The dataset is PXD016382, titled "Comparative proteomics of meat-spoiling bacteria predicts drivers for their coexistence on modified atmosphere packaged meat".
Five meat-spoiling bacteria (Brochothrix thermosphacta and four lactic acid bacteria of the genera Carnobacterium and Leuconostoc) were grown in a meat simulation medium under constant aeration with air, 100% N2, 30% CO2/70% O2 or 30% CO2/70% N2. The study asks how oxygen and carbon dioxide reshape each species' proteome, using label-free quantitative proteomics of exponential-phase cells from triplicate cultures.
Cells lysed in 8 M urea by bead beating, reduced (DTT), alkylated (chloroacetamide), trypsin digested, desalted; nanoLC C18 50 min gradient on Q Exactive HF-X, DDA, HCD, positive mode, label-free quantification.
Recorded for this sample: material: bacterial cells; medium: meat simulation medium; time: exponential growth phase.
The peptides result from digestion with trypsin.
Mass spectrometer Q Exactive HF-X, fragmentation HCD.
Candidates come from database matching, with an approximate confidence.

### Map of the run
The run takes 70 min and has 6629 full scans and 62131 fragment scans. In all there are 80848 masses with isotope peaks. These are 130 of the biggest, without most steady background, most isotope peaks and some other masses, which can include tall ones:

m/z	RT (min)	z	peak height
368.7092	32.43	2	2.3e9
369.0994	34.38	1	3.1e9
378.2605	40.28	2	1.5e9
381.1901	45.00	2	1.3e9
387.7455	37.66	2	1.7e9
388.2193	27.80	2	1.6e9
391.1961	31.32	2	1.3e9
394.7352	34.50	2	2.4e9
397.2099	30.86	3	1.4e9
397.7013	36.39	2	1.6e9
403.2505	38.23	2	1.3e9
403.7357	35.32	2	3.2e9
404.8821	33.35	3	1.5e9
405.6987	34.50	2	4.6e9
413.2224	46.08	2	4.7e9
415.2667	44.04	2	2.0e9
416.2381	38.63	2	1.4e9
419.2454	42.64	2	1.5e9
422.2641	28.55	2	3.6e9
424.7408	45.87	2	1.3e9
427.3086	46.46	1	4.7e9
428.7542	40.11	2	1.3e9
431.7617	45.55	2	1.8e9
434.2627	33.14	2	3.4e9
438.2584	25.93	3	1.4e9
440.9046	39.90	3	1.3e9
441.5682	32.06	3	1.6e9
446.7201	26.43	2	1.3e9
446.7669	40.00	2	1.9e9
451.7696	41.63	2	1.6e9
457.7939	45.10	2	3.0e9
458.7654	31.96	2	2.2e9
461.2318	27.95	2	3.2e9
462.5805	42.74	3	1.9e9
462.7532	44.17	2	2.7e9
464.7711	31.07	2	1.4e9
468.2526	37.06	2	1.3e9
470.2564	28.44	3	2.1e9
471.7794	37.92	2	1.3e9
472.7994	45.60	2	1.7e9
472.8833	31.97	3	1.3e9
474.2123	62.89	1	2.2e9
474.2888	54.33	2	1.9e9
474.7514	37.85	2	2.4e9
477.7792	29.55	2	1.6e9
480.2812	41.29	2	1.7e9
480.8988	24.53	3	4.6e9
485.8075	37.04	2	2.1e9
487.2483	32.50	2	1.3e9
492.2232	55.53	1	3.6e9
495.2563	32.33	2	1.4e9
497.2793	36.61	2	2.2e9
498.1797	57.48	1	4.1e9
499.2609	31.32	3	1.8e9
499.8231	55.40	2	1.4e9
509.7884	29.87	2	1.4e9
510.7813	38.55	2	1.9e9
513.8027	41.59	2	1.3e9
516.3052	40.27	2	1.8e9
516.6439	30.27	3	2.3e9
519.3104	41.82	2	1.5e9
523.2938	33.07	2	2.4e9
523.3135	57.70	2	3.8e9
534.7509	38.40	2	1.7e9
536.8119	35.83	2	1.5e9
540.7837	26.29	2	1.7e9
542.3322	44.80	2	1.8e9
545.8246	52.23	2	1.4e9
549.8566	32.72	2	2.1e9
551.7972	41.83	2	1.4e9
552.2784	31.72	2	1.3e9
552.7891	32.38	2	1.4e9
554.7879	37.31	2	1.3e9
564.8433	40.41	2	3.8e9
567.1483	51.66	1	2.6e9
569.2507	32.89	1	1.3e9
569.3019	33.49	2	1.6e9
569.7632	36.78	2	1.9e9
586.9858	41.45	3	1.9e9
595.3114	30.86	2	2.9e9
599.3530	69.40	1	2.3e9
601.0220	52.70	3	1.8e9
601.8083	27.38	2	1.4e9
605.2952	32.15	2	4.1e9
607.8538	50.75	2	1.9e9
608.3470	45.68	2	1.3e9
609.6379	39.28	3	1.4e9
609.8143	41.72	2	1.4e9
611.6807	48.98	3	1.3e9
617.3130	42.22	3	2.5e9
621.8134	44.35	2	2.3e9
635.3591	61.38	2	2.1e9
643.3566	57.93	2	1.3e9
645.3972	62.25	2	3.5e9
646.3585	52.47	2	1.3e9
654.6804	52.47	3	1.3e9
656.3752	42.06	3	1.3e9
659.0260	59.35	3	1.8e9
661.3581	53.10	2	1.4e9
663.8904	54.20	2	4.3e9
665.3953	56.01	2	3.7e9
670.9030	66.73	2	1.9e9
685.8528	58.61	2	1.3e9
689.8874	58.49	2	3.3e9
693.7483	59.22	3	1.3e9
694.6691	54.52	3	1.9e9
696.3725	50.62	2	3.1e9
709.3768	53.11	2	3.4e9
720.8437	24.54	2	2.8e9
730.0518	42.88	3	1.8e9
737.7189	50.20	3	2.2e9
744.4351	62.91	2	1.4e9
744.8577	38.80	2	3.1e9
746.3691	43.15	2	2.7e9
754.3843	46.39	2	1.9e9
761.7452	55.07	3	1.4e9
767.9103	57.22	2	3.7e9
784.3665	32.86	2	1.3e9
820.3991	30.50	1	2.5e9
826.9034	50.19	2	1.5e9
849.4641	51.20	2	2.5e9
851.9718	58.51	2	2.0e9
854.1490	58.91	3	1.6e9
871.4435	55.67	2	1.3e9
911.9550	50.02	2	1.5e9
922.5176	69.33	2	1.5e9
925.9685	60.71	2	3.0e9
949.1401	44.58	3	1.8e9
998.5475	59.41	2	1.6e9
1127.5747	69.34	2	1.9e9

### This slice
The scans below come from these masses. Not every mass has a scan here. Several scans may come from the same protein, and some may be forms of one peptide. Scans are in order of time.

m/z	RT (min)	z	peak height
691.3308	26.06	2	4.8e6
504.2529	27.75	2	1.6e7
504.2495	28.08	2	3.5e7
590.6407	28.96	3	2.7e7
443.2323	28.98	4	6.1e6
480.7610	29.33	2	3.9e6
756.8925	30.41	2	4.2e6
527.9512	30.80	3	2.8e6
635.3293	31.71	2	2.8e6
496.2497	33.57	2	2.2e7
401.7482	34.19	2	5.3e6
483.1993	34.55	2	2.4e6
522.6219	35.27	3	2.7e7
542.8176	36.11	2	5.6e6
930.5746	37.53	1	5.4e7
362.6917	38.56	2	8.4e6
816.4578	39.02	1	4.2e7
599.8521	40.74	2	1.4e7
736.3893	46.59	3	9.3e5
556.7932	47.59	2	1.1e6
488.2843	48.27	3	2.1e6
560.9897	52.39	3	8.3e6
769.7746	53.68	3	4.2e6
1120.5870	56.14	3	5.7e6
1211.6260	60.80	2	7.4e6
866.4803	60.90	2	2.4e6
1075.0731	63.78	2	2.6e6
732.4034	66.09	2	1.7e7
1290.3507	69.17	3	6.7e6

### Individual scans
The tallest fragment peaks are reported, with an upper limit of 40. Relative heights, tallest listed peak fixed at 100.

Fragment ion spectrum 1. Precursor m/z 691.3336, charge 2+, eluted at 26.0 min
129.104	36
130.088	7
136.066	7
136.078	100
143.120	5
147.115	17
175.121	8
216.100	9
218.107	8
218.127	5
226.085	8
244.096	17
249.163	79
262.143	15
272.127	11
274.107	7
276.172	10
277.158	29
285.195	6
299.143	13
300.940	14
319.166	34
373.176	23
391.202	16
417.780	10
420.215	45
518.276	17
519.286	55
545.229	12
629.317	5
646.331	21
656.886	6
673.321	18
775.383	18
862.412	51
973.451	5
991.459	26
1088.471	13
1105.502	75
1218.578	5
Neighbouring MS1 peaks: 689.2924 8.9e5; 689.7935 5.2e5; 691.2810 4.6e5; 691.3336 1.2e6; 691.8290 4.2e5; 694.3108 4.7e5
Fragment annotation:
175.121	y1
276.172	y2
518.276	y4
646.331	y5
775.383	y6
862.412	y7
991.459	y8
1105.502	y9
1218.578	y10
277.158	b2
391.202	b3
973.451	y8-H2O
1088.471	b9-H2O
249.163	a2
216.100	int(NE-CO)
226.085	int(NE-H2O)
244.096	int(NE)
136.078	imm Y
Match: YLNESEQNQTR
Estimated confidence: 0.99
Protein: Bacterial mobilisation protein (MobC) (BN424_pb0004, A0A1Z5AXF1)

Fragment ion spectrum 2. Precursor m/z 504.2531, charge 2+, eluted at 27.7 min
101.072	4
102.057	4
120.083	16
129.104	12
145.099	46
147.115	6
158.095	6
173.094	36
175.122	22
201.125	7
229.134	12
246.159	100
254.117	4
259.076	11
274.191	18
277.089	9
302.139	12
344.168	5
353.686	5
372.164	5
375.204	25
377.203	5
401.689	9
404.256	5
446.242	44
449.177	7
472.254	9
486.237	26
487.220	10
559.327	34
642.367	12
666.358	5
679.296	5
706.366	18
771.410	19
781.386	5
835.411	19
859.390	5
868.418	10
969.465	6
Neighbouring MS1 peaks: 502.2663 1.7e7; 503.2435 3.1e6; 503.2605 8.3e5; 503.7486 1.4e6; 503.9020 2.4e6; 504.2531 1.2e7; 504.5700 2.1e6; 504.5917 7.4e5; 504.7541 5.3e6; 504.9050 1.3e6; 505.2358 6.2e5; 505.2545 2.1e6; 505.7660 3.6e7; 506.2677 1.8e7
Fragment annotation:
175.122	y1
246.159	y2
375.204	y3
446.242	y4
559.327	y5
706.366	y6
353.686	y6++
835.411	y7
173.094	b2
302.139	b3
449.177	b4
158.095	y1-NH3
229.134	y2-NH3
642.367	y6-CH4SO
771.410	y7-CH4SO
145.099	a2
472.254	precursor-CH4SO++
259.076	int(EM[Oxidation]-H2O)
277.089	int(EM[Oxidation])
102.057	imm E
Match: TAEM[Oxidation]IAEAR
Estimated confidence: 0.99
Protein: 4-hydroxy-tetrahydrodipicolinate reductase (dapB, A0AAW9JVA2)

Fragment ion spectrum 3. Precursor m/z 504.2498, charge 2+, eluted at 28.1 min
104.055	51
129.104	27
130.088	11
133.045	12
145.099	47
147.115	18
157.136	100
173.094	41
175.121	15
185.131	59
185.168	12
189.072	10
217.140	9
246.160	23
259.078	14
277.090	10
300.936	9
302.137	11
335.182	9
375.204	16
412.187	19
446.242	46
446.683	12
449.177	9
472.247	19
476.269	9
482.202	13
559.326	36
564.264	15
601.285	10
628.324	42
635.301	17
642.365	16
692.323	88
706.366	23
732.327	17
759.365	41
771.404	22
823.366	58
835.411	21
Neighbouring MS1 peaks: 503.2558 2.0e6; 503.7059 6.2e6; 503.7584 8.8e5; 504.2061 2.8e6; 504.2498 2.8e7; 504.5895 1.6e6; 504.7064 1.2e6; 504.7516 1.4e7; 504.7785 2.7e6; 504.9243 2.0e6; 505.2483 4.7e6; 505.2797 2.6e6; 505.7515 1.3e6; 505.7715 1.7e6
The same precursor as scan 2 and at about the same time. Shared peaks include scan 2's b4, y1, y2, y3, y4, y5, y6 and y7.
Fragment annotation:
175.121	y1
246.160	y2
375.204	y3
446.242	y4
559.326	y5
706.366	y6
835.411	y7
173.094	b2
302.137	b3
449.177	b4
642.365	y6-CH4SO
145.099	a2
104.055	imm M
Match: TAEM[Oxidation]IAEAR
Estimated confidence: 0.99
Protein: 4-hydroxy-tetrahydrodipicolinate reductase (dapB, A0AAW9JVA2)

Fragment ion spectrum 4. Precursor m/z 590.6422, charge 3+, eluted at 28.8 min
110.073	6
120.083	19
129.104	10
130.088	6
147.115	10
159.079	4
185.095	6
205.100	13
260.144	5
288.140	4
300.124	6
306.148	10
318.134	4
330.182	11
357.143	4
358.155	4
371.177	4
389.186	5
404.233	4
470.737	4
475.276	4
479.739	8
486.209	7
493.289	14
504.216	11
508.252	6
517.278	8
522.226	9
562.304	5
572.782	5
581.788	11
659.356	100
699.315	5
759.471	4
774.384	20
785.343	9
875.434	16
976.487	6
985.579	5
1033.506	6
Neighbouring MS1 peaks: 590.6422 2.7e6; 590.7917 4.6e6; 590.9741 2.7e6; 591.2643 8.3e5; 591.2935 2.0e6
Fragment annotation:
147.115	y1
759.471	y6
985.579	y8
493.289	y8++
517.278	y13+++
358.155	b3
785.343	b7
699.315	b12++
129.104	y1-H2O
130.088	y1-NH3
110.073	imm H
Match: GYHQQGNPEEKEIIK
Estimated confidence: 0.90
Protein: 4-hydroxy-tetrahydrodipicolinate reductase (dapB, A0AAW9JVA2)
Probably mixed in: FGTTDPSATQR (2+, m/z 590.79): b2 205.100, b3 306.148, y3 404.233, b5 522.226, y5 562.304, y6 659.356, y7 774.384, y8 875.434, y9 976.487, y10 1033.506

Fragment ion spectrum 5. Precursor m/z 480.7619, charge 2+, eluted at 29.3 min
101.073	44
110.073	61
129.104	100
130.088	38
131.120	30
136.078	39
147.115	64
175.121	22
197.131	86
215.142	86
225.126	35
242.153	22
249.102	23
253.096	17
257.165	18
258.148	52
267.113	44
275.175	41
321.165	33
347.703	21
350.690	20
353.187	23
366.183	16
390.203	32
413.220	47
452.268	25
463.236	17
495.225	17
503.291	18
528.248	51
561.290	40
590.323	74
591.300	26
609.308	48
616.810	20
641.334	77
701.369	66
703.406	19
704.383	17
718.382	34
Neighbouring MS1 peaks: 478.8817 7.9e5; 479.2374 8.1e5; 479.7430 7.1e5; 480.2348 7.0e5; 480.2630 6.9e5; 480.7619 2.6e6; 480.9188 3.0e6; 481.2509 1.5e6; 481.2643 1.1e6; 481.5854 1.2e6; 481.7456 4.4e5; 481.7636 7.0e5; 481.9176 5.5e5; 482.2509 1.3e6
Fragment annotation:
147.115	y1
275.175	y2
390.203	y3
503.291	y4
590.323	y5
718.382	y6
129.104	y1-H2O
130.088	y1-NH3
257.165	y2-H2O
258.148	y2-NH3
350.690	y6-H2O++
225.126	b2-H2O
353.187	b3-H2O
215.142	a2
101.073	imm Q
Match: EIQSLDQK
Estimated confidence: 0.99
Protein: Bacterial mobilisation protein (MobC) (BN424_pb0004, A0A1Z5AXF1)

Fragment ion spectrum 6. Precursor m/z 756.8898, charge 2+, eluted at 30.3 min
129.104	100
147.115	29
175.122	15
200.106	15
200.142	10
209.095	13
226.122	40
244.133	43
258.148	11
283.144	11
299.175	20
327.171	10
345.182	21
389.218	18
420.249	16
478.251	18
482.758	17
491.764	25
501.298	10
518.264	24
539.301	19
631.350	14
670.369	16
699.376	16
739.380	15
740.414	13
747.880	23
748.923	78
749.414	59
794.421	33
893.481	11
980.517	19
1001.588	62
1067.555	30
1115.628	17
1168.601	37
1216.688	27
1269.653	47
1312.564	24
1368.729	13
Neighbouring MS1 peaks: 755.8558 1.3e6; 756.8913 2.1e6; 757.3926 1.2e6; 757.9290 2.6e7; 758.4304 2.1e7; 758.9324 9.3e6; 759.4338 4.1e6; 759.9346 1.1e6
Fragment annotation:
147.115	y1
389.218	y3
518.264	y4
631.350	y5
794.421	y6
893.481	y7
980.517	y8
1067.555	y9
1168.601	y10
1269.653	y11
699.376	y12++
244.133	b2
345.182	b3
129.104	y1-H2O
258.148	y2-NH3
226.122	b2-H2O
327.171	b3-H2O
747.880	precursor-H2O++
Match: DKTTSSVYIENQK
Estimated confidence: 0.99
Protein: N-acetylglucosamine-6-phosphate deacetylase (nagA, A0AAW9JMH8)

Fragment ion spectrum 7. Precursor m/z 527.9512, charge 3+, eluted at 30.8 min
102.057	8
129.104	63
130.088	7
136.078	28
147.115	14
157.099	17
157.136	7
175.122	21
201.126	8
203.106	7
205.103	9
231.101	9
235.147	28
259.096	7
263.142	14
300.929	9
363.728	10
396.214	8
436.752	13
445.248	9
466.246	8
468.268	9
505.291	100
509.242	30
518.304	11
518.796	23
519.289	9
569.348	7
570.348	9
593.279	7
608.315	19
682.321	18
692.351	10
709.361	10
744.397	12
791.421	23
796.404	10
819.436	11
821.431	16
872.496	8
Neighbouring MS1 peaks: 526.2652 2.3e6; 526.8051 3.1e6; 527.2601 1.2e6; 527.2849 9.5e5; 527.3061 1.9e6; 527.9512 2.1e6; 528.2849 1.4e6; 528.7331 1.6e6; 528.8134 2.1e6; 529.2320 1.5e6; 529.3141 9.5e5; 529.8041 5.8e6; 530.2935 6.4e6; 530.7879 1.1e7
Fragment annotation:
147.115	y1
509.242	y4
608.315	y5
709.361	y6
130.088	y1-NH3
Match: LKDGTLASSTVTM[Oxidation]NK
Estimated confidence: 0.90
Protein: N-acetylglucosamine-6-phosphate deacetylase (nagA, A0AAW9JMH8)

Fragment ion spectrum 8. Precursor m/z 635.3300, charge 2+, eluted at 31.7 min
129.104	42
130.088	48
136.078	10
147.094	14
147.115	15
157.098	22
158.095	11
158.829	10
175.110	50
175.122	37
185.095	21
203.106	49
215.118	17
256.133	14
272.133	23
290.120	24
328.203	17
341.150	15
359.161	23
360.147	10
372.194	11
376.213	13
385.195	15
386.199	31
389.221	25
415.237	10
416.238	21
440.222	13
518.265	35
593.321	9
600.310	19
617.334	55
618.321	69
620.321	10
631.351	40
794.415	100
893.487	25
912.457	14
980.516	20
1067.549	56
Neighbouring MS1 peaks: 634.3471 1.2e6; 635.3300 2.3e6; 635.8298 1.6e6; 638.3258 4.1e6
Against scan 6, the neutral mass is about 243.12 Da lighter. Recurring here: that scan's y1, y3, y4, y5, y6, y7, y8 and y9.
Fragment annotation:
147.115	y1
389.221	y3
518.265	y4
631.351	y5
794.415	y6
893.487	y7
980.516	y8
1067.549	y9
203.106	b2
129.104	y1-H2O
130.088	y1-NH3
372.194	y3-NH3
185.095	b2-H2O
359.161	b4-H2O
175.110	a2
136.078	imm Y
Match: TTSSVYIENQK
Estimated confidence: 0.99
Protein: N-acetylglucosamine-6-phosphate deacetylase (nagA, A0AAW9JMH8)

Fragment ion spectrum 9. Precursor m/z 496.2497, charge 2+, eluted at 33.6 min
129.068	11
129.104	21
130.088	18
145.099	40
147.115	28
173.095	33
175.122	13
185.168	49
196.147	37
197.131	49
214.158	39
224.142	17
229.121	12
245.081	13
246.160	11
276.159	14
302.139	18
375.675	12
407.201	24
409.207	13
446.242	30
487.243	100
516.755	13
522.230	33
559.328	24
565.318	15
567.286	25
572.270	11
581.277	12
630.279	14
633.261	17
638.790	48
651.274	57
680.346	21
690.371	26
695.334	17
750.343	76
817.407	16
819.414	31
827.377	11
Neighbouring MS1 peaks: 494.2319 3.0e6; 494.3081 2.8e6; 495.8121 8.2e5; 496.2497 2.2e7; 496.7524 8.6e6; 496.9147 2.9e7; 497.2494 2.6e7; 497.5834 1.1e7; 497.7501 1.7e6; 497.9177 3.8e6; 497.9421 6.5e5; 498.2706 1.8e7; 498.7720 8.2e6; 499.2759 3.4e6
Against scan 3, this peptide measures about 16.00 Da lighter. Recurring here: that scan's b2, b3, y1, y2, y4 and y5. Shifted by that mass: that scan's y6 to 690.371, y7 to 819.414.
Fragment annotation:
175.122	y1
246.160	y2
446.242	y4
559.328	y5
690.371	y6
819.414	y7
173.095	b2
302.139	b3
145.099	a2
Match: TAEMIAEAR
Estimated confidence: 0.90
Protein: 4-hydroxy-tetrahydrodipicolinate reductase (dapB, A0AAW9JVA2)
Probably mixed in: QIVEDMEK (2+, m/z 496.24): y1 147.115, y2 276.159, y3 407.201, y4 522.230, y5 651.274, y6 750.343

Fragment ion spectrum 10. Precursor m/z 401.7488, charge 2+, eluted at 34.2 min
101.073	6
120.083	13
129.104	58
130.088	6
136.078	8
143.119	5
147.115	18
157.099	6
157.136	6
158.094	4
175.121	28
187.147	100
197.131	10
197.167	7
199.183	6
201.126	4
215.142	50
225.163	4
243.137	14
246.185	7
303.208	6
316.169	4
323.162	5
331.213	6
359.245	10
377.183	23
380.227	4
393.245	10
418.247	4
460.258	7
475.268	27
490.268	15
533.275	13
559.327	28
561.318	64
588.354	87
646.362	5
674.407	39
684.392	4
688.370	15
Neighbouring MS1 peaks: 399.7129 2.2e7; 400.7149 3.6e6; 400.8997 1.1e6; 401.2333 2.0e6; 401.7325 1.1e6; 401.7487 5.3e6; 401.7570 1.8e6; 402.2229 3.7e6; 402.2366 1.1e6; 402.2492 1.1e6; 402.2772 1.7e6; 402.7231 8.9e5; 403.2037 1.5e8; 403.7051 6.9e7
Fragment annotation:
175.121	y1
475.268	y4
588.354	y5
215.142	b2
158.094	y1-NH3
684.392	y6-NH3
197.131	b2-H2O
187.147	a2
Match: TIISNVR
Estimated confidence: 0.80
Competing matches: another sequence or form, 0.20
Protein: N-acetylglucosamine-6-phosphate deacetylase (nagA, A0AAW9JMH8), if the peptide is right

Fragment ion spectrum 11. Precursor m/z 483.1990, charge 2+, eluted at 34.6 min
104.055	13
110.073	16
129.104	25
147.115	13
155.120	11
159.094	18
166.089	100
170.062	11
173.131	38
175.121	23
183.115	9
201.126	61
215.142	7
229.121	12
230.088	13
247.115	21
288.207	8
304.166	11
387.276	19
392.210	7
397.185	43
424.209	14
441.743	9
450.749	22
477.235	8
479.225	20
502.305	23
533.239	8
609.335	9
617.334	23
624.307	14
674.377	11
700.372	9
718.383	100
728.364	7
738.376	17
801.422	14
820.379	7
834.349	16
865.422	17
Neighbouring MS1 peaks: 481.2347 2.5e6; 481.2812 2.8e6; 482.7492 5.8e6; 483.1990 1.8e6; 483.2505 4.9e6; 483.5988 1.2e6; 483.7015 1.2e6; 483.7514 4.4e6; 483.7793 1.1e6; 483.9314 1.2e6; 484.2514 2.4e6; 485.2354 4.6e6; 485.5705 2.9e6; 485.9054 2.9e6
Fragment annotation:
175.121	y1
304.166	y2
533.239	y4
834.349	y6
104.055	imm M
159.094	imm W
Match: MDWNDER
Estimated confidence: 0.90
Protein: Diacylglycerol kinase family protein (RAK27_04850, A0AAW9K3N1)

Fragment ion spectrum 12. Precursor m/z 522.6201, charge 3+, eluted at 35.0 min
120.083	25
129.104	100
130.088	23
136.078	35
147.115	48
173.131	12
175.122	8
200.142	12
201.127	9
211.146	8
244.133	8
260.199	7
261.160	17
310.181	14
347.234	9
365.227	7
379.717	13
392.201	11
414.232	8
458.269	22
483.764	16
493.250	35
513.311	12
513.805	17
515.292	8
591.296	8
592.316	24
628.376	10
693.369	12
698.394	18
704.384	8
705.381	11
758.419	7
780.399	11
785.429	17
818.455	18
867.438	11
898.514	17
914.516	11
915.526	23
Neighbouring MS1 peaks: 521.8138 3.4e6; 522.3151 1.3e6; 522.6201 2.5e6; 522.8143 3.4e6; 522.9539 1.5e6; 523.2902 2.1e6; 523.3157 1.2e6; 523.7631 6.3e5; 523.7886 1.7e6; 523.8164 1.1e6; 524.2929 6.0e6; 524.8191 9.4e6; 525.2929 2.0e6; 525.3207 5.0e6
Relative to scan 7, this peptide measures about 15.99 Da lighter. The peaks in common include that scan's y1. Shifted by that mass: scan 7's y4 to 493.250, y5 to 592.316, y6 to 693.369.
Fragment annotation:
147.115	y1
261.160	y2
392.201	y3
493.250	y4
592.316	y5
693.369	y6
780.399	y7
867.438	y8
515.292	b5
628.376	b6
129.104	y1-H2O
130.088	y1-NH3
244.133	y2-NH3
Match: LKDGTLASSTVTMNK
Estimated confidence: 0.99
Protein: N-acetylglucosamine-6-phosphate deacetylase (nagA, A0AAW9JMH8)
Probably mixed in: IRAEIDSLK (2+, m/z 522.82): y2 260.199, y3 347.234, b6 698.394, b7 785.429, b8 898.514

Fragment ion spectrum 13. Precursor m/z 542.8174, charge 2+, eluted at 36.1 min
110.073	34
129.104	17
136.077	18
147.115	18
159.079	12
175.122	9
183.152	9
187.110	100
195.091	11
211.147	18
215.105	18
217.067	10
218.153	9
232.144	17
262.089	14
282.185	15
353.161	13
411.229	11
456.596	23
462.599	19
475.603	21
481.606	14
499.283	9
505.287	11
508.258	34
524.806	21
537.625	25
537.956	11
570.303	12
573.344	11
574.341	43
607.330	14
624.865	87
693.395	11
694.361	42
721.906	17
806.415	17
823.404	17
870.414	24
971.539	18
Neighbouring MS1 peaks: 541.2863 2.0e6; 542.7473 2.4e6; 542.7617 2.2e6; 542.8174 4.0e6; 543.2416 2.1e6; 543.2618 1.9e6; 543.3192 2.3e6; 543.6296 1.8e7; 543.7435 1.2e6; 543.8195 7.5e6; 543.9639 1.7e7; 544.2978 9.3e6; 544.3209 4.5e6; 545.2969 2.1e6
Fragment annotation:
147.115	y1
218.153	y2
573.344	y5
971.539	y9
Match: IGNNLNQIAK
Estimated confidence: 0.90
Protein: Bacterial mobilisation protein (MobC) (BN424_pb0004, A0A1Z5AXF1)

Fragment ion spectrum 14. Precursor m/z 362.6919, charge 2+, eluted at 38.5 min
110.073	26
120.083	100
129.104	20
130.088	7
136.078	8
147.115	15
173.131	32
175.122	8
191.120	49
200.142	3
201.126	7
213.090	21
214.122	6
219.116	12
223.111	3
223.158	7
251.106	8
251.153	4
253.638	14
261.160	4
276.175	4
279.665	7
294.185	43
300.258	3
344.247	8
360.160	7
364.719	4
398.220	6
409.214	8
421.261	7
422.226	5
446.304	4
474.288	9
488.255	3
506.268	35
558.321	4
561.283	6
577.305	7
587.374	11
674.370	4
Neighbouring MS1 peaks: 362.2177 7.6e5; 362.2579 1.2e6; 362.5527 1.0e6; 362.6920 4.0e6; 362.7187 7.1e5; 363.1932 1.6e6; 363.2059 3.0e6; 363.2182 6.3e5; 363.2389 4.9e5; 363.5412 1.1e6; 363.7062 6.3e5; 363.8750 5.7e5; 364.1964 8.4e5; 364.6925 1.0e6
Fragment annotation: no assignments
Match: unidentified

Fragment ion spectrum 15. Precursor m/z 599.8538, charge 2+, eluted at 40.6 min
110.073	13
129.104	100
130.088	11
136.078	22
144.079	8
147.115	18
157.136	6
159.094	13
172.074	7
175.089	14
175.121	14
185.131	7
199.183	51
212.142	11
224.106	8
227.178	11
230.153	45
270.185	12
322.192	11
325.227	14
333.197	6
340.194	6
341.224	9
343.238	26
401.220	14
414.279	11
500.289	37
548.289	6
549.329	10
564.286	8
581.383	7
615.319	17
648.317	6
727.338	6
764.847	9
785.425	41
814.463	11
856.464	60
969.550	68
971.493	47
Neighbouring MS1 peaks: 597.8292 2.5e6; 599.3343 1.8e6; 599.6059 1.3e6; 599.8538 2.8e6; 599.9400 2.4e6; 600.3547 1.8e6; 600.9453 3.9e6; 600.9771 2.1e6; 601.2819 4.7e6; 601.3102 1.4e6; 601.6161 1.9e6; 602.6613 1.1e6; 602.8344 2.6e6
Fragment annotation: no assignments
Match: not identified

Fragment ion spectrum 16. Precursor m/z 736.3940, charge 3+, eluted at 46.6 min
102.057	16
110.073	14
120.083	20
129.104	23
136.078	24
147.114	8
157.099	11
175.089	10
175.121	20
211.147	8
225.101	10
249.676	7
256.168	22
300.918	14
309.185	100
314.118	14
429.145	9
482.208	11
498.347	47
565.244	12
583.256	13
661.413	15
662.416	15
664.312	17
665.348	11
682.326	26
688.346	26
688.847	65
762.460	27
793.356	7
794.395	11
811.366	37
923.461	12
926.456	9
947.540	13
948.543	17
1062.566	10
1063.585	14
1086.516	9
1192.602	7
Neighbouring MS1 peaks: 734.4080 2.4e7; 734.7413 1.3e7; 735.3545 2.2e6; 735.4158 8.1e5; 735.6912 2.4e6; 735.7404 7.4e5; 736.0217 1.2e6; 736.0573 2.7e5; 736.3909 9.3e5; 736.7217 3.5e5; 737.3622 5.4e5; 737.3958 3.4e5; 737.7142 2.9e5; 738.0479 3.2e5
Fragment annotation:
147.114	y1
923.461	y8
1086.516	y9
926.456	y17++
157.099	b2
256.168	b3
948.543	b10
129.104	a2
102.057	imm E
110.073	imm H
120.083	imm F
136.078	imm Y
Match: GVVVAIAHSNATYEEAQTAFK selected as M+1
Estimated confidence: 0.90
Protein: N-acetylglucosamine-6-phosphate deacetylase (nagA, A0AAW9JMH8)

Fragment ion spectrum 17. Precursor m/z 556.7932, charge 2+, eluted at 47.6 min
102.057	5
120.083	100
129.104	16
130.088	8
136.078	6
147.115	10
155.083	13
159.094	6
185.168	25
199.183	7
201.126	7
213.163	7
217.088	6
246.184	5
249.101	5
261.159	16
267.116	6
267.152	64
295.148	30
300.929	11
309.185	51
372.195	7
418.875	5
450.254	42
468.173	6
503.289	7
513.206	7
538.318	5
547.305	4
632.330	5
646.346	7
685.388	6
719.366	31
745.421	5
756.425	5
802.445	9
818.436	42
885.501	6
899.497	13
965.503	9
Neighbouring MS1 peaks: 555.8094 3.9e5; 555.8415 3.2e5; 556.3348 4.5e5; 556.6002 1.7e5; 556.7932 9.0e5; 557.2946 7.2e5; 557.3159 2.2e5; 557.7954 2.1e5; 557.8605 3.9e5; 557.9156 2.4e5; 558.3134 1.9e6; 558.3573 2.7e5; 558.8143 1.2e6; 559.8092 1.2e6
Fragment annotation:
147.115	y1
261.159	y2
503.289	y4
632.330	y5
719.366	y6
818.436	y7
965.503	y8
295.148	b2
129.104	y1-H2O
130.088	y1-NH3
372.195	y3-H2O
267.152	a2
102.057	imm E
120.083	imm F
Match: FFVSELENK
Estimated confidence: 0.99
Protein: Bacterial mobilisation protein (MobC) (BN424_pb0004, A0A1Z5AXF1)

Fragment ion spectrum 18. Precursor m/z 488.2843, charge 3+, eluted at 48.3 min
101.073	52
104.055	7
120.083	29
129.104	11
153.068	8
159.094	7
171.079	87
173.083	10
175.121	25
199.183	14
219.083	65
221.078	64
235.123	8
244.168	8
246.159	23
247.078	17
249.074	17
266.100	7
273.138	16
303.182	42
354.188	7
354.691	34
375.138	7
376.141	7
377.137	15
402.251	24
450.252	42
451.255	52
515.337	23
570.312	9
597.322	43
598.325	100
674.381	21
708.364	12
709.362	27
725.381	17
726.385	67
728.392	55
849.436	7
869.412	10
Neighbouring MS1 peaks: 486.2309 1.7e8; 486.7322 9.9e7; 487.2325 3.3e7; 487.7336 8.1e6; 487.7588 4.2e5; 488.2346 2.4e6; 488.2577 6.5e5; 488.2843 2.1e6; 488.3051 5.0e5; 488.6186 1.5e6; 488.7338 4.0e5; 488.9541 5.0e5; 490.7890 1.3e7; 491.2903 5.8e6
Fragment annotation:
175.121	y1
402.251	y4
515.337	y5
570.312	y10++
849.436	b7
199.183	a2
Match: ILPHC[Carbamidomethyl]DLVIGGIR
Estimated confidence: 0.90
Protein: Sugar kinase (RAK27_10190, A0AAW9JZV7)

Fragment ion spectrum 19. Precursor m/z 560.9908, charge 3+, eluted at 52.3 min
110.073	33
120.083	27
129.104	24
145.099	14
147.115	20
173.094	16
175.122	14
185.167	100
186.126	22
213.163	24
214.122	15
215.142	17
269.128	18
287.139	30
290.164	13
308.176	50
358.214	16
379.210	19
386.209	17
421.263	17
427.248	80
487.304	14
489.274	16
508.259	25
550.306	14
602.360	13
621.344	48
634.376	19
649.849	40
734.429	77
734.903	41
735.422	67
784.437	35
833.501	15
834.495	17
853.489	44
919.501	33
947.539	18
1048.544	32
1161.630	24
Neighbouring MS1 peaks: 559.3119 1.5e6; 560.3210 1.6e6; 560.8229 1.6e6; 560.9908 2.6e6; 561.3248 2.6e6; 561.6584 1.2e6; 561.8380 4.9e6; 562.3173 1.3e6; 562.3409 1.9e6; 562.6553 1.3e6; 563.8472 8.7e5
Fragment annotation:
147.115	y1
489.274	y4
602.360	y5
919.501	y8
1048.544	y9
1161.630	y10
649.849	y11++
734.903	y13++
784.437	y14++
213.163	b2
129.104	y1-H2O
185.167	a2
308.176	int(GLH)
421.263	int(GLHL)
110.073	imm H
Match: IVGLHLEGPYLNVEK
Estimated confidence: 0.99
Protein: N-acetylglucosamine-6-phosphate deacetylase (nagA, A0AAW9JMH8)

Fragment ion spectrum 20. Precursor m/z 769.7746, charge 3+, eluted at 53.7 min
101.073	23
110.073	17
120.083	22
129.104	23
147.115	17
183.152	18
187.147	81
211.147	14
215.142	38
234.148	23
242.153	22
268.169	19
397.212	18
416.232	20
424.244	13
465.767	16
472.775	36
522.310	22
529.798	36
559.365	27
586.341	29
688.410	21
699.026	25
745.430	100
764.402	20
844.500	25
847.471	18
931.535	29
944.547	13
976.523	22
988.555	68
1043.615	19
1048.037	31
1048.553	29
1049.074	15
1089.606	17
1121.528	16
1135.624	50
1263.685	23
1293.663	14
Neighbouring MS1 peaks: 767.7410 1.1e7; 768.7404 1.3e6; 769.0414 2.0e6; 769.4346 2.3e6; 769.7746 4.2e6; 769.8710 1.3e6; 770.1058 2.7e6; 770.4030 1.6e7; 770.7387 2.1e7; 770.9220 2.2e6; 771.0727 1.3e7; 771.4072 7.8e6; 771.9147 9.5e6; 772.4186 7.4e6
Fragment annotation:
559.365	y5
745.430	y7
844.500	y8
931.535	y9
988.555	y10
1135.624	y11
1263.685	y12
211.147	b2
268.169	b3
944.547	b9
472.775	b9++
1043.615	b10
522.310	b10++
586.341	b11++
183.152	a2
187.147	int(LT-CO)
215.142	int(LT)
101.073	imm Q
110.073	imm H
120.083	imm F
Match: LPGLVAHQQVQFGSVGEGLTIR selected as M+1
Estimated confidence: 0.99
Protein: 4-hydroxy-tetrahydrodipicolinate reductase (dapB, A0AAW9JVA2)

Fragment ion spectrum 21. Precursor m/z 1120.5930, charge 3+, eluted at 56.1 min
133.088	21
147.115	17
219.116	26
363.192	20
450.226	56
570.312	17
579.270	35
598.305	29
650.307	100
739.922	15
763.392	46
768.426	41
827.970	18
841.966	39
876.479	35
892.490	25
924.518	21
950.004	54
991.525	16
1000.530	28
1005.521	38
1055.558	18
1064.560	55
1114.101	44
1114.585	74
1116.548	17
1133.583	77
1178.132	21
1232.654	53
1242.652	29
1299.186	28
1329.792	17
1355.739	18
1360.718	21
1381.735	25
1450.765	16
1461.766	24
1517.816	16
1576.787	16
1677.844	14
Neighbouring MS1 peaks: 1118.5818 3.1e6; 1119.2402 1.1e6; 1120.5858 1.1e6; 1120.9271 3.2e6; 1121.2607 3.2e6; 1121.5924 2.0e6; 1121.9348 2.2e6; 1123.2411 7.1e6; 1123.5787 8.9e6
Fragment annotation:
147.115	y1
363.192	y3
450.226	y4
579.270	y5
650.307	y6
763.392	y7
876.479	y8
1005.521	y9
1133.583	y10
1232.654	y11
1360.718	y12
1461.766	y13
1576.787	y14
1677.844	y15
1381.735	y26++
219.116	b2
598.305	b5
924.518	b8
739.922	b14++
768.426	b15++
841.966	b16++
892.490	b17++
950.004	b18++
1000.530	b19++
1064.560	b20++
1114.101	b21++
1178.132	b22++
1242.652	b23++
1299.186	b24++
1355.739	b25++
1116.548	y10-NH3
991.525	b19-H2O++
1055.558	b20-H2O++
570.312	a5
1114.585	precursor-H2O+++
Match: FAIEHGIRPVVGTTGFTDTQVQELIAESSEK
Estimated confidence: 0.99
Protein: 4-hydroxy-tetrahydrodipicolinate reductase (dapB, A0AAW9JVA2)

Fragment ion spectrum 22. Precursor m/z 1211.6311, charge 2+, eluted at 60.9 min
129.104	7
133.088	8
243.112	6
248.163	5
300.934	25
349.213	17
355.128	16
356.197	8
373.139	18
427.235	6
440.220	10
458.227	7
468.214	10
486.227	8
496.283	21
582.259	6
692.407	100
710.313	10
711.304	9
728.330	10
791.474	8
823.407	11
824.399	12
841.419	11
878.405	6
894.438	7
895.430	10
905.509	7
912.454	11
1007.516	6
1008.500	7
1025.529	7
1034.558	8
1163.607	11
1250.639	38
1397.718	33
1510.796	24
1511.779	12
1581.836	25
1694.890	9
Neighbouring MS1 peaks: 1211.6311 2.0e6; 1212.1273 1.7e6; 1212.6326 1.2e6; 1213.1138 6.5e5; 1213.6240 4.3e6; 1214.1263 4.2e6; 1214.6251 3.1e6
Fragment annotation:
248.163	y2
349.213	y3
496.283	y4
692.407	y6
791.474	y7
905.509	y8
1034.558	y9
1163.607	y10
1250.639	y11
1397.718	y12
1510.796	y13
1581.836	y14
373.139	b3
486.227	b4
728.330	b6
841.419	b7
912.454	b8
1025.529	b9
129.104	y1-H2O
355.128	b3-H2O
468.214	b4-H2O
582.259	b5-H2O
710.313	b6-H2O
711.304	b6-NH3
823.407	b7-H2O
894.438	b8-H2O
895.430	b8-NH3
1007.516	b9-H2O
1008.500	b9-NH3
458.227	a4
243.112	int(NQ)
356.197	int(INQ)
427.235	int(NQLA)
440.220	int(ENVP)
Match: EENINQLALFSEENVPVFTTK
Estimated confidence: 0.99
Protein: 4-hydroxy-tetrahydrodipicolinate reductase (dapB, A0AAW9JVA2)

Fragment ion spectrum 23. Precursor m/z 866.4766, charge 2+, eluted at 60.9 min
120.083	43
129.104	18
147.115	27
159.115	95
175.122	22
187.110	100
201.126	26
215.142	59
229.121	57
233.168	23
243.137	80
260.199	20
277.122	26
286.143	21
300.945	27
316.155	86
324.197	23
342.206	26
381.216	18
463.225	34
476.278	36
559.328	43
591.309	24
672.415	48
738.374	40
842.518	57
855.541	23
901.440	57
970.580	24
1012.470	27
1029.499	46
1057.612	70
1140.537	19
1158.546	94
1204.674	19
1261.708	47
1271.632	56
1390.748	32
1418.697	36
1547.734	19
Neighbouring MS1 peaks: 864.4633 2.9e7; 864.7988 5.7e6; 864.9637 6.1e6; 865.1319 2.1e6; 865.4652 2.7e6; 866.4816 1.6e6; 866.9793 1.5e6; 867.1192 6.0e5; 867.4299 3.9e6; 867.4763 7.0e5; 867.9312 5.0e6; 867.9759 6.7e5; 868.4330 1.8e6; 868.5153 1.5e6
Fragment annotation:
175.122	y1
559.328	y5
672.415	y6
842.518	y8
970.580	y9
1057.612	y10
1204.674	y11
1261.708	y12
1390.748	y13
243.137	b2
342.206	b3
324.197	b3-H2O
215.142	a2
286.143	int(VEG)
120.083	imm F
Match: EIVEGFSQGILGDVIR
Estimated confidence: 0.99
Protein: Sugar kinase (RAK27_10190, A0AAW9JZV7)
Probably mixed in: SVEFLEQYFDSEIK (2+, m/z 867.43): y1 147.115, b2 187.110, y2 260.199, b3 316.155, b4 463.225, y4 476.278, y5 591.309, y6 738.374, y7 901.440, y8 1029.499, y9 1158.546, y10 1271.632, y11 1418.697

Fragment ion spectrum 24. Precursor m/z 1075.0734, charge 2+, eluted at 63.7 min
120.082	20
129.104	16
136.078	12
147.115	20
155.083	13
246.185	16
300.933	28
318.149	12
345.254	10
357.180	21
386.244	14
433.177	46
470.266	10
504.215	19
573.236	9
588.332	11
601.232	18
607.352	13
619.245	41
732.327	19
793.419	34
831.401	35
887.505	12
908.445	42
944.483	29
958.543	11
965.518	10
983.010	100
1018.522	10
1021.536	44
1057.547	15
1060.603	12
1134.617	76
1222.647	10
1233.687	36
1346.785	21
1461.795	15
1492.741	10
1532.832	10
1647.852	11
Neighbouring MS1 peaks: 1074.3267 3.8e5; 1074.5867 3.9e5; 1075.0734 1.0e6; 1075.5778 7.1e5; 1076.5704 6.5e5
Fragment annotation:
147.115	y1
246.185	y2
345.254	y3
607.352	y5
793.419	y7
908.445	y8
1021.536	y9
1134.617	y10
1233.687	y11
1346.785	y12
1461.795	y13
1532.832	y14
1647.852	y15
983.010	y18++
1018.522	y19++
129.104	y1-H2O
155.083	int(PG)
318.149	int(PGY)
433.177	int(PGYD)
504.215	int(PGYDA)
619.245	int(PGYDAD)
120.082	imm F
136.078	imm Y
Match: IAPGYDADLVLLDGEFDVVK
Estimated confidence: 0.99
Protein: N-acetylglucosamine-6-phosphate deacetylase (nagA, A0AAW9JMH8)

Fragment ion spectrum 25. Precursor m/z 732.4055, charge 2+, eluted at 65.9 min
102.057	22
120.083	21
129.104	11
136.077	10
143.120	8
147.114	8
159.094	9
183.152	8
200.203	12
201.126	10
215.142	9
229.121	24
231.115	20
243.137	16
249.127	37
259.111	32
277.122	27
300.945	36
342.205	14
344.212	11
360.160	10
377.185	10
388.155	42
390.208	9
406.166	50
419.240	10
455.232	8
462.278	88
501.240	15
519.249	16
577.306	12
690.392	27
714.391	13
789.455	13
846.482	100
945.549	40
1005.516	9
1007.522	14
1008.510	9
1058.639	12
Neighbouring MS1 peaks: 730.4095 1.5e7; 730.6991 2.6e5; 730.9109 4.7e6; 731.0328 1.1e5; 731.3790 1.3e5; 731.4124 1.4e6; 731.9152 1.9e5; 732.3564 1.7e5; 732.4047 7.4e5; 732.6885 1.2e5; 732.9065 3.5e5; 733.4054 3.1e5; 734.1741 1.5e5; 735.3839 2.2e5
Fragment annotation:
147.114	y1
462.278	y4
577.306	y5
690.392	y6
789.455	y7
846.482	y8
945.549	y9
1058.639	y10
277.122	b2
406.166	b3
519.249	b4
129.104	y1-H2O
201.126	y2-NH3
259.111	b2-H2O
388.155	b3-H2O
501.240	b4-H2O
102.057	a1
249.127	a2
215.142	int(EL-CO)
229.121	int(LD)
243.137	int(EL)
342.205	int(ELV)
360.160	int(DPF)
390.208	int(FEL)
120.083	imm F
Match: EFELVGVLDPFAK
Estimated confidence: 0.99
Protein: 4-hydroxy-tetrahydrodipicolinate reductase (dapB, A0AAW9JVA2)

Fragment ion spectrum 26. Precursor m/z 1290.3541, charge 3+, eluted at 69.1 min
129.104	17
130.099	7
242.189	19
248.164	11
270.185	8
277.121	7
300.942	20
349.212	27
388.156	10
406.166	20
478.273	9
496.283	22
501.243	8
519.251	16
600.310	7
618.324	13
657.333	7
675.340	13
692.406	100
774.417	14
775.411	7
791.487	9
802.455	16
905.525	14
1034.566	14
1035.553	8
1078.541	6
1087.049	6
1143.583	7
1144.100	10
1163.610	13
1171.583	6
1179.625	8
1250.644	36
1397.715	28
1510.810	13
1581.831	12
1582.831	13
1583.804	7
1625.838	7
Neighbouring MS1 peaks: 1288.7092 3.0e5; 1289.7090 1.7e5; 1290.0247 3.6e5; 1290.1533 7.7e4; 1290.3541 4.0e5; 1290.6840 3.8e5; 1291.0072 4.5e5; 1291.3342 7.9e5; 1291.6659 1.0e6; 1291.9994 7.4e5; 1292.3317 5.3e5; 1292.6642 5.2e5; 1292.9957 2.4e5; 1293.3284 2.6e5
Fragment annotation:
248.164	y2
349.212	y3
496.283	y4
692.406	y6
905.525	y8
1034.566	y9
1163.610	y10
1250.644	y11
1397.715	y12
1510.810	y13
1581.831	y14
277.121	b2
406.166	b3
519.251	b4
618.324	b5
675.340	b6
774.417	b7
1087.049	b19++
129.104	y1-H2O
478.273	y4-H2O
388.156	b3-H2O
501.243	b4-H2O
600.310	b5-H2O
657.333	b6-H2O
1078.541	b19-NH3++
270.185	int(LVG)
1582.831	y14 iso1
Match: EFELVGVLDPFAKEENINQLALFSEENVPVFTTK selected as M+2
Estimated confidence: 0.65
Competing matches: EFELVGVLDPFAKEENIN[Deamidated]QLALFSEENVPVFTTK selected as M+1, 0.15; EFELVGVLDPFAKEEN[Deamidated]INQLALFSEENVPVFTTK selected as M+1, 0.15
Deamidation and a 13C precursor both add about 1 Da.
Protein: 4-hydroxy-tetrahydrodipicolinate reductase (dapB, A0AAW9JVA2)

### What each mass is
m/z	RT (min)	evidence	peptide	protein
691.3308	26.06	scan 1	YLNESEQNQTR	Bacterial mobilisation protein (MobC) (A0A1Z5AXF1)
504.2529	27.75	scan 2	TAEM[Oxidation]IAEAR	dapB
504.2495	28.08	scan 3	TAEM[Oxidation]IAEAR	dapB
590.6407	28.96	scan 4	GYHQQGNPEEKEIIK	dapB
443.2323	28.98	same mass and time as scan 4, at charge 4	GYHQQGNPEEKEIIK	dapB
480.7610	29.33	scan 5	EIQSLDQK	Bacterial mobilisation protein (MobC) (A0A1Z5AXF1)
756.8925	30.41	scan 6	DKTTSSVYIENQK	nagA
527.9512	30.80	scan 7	LKDGTLASSTVTM[Oxidation]NK	nagA
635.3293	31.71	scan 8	TTSSVYIENQK	nagA
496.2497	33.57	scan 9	TAEMIAEAR	dapB
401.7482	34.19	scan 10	TIISNVR (uncertain)	nagA, if the peptide is right
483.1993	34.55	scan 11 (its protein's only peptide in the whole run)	MDWNDER	Diacylglycerol kinase family protein (A0AAW9K3N1) (rests on one peptide)
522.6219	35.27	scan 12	LKDGTLASSTVTMNK	nagA
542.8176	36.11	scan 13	IGNNLNQIAK	Bacterial mobilisation protein (MobC) (A0A1Z5AXF1)
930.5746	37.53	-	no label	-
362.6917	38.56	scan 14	no label	-
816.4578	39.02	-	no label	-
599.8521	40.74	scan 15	no label	-
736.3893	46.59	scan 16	GVVVAIAHSNATYEEAQTAFK selected as M+1	nagA
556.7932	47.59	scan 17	FFVSELENK	Bacterial mobilisation protein (MobC) (A0A1Z5AXF1)
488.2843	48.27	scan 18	ILPHC[Carbamidomethyl]DLVIGGIR	Sugar kinase (A0AAW9JZV7)
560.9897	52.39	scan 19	IVGLHLEGPYLNVEK	nagA
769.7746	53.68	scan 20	LPGLVAHQQVQFGSVGEGLTIR selected as M+1	dapB
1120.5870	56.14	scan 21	FAIEHGIRPVVGTTGFTDTQVQELIAESSEK	dapB
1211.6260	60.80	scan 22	EENINQLALFSEENVPVFTTK	dapB
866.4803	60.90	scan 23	EIVEGFSQGILGDVIR	Sugar kinase (A0AAW9JZV7)
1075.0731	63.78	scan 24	IAPGYDADLVLLDGEFDVVK	nagA
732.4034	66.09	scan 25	EFELVGVLDPFAK	dapB
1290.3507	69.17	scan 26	EFELVGVLDPFAKEENINQLALFSEENVPVFTTK selected as M+2 (uncertain)	dapB

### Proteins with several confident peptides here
- Scans 1, 5, 13 and 17: 4 peptides of Bacterial mobilisation protein (MobC) (BN424_pb0004, A0A1Z5AXF1). These scans cover residues 15-23, 75-95 and 104-111 of its 118 residues.
- Scans 2, 3, 4, 9, 20, 21, 22, 25 and 26: 7 peptides of 4-hydroxy-tetrahydrodipicolinate reductase (dapB, A0AAW9JVA2). These scans cover residues 26-59, 86-116, 168-191 and 208-229 of its 263 residues.
- Scans 6, 7, 8, 12, 16, 19 and 24: 6 peptides of N-acetylglucosamine-6-phosphate deacetylase (nagA, A0AAW9JMH8). These scans cover residues 15-27, 126-140, 191-211, 305-319 and 354-373 of its 384 residues. Scan 10 may belong here too.
- Scans 18 and 23: 2 peptides of Sugar kinase (RAK27_10190, A0AAW9JZV7). These scans cover residues 188-200 and 322-337 of its 337 residues.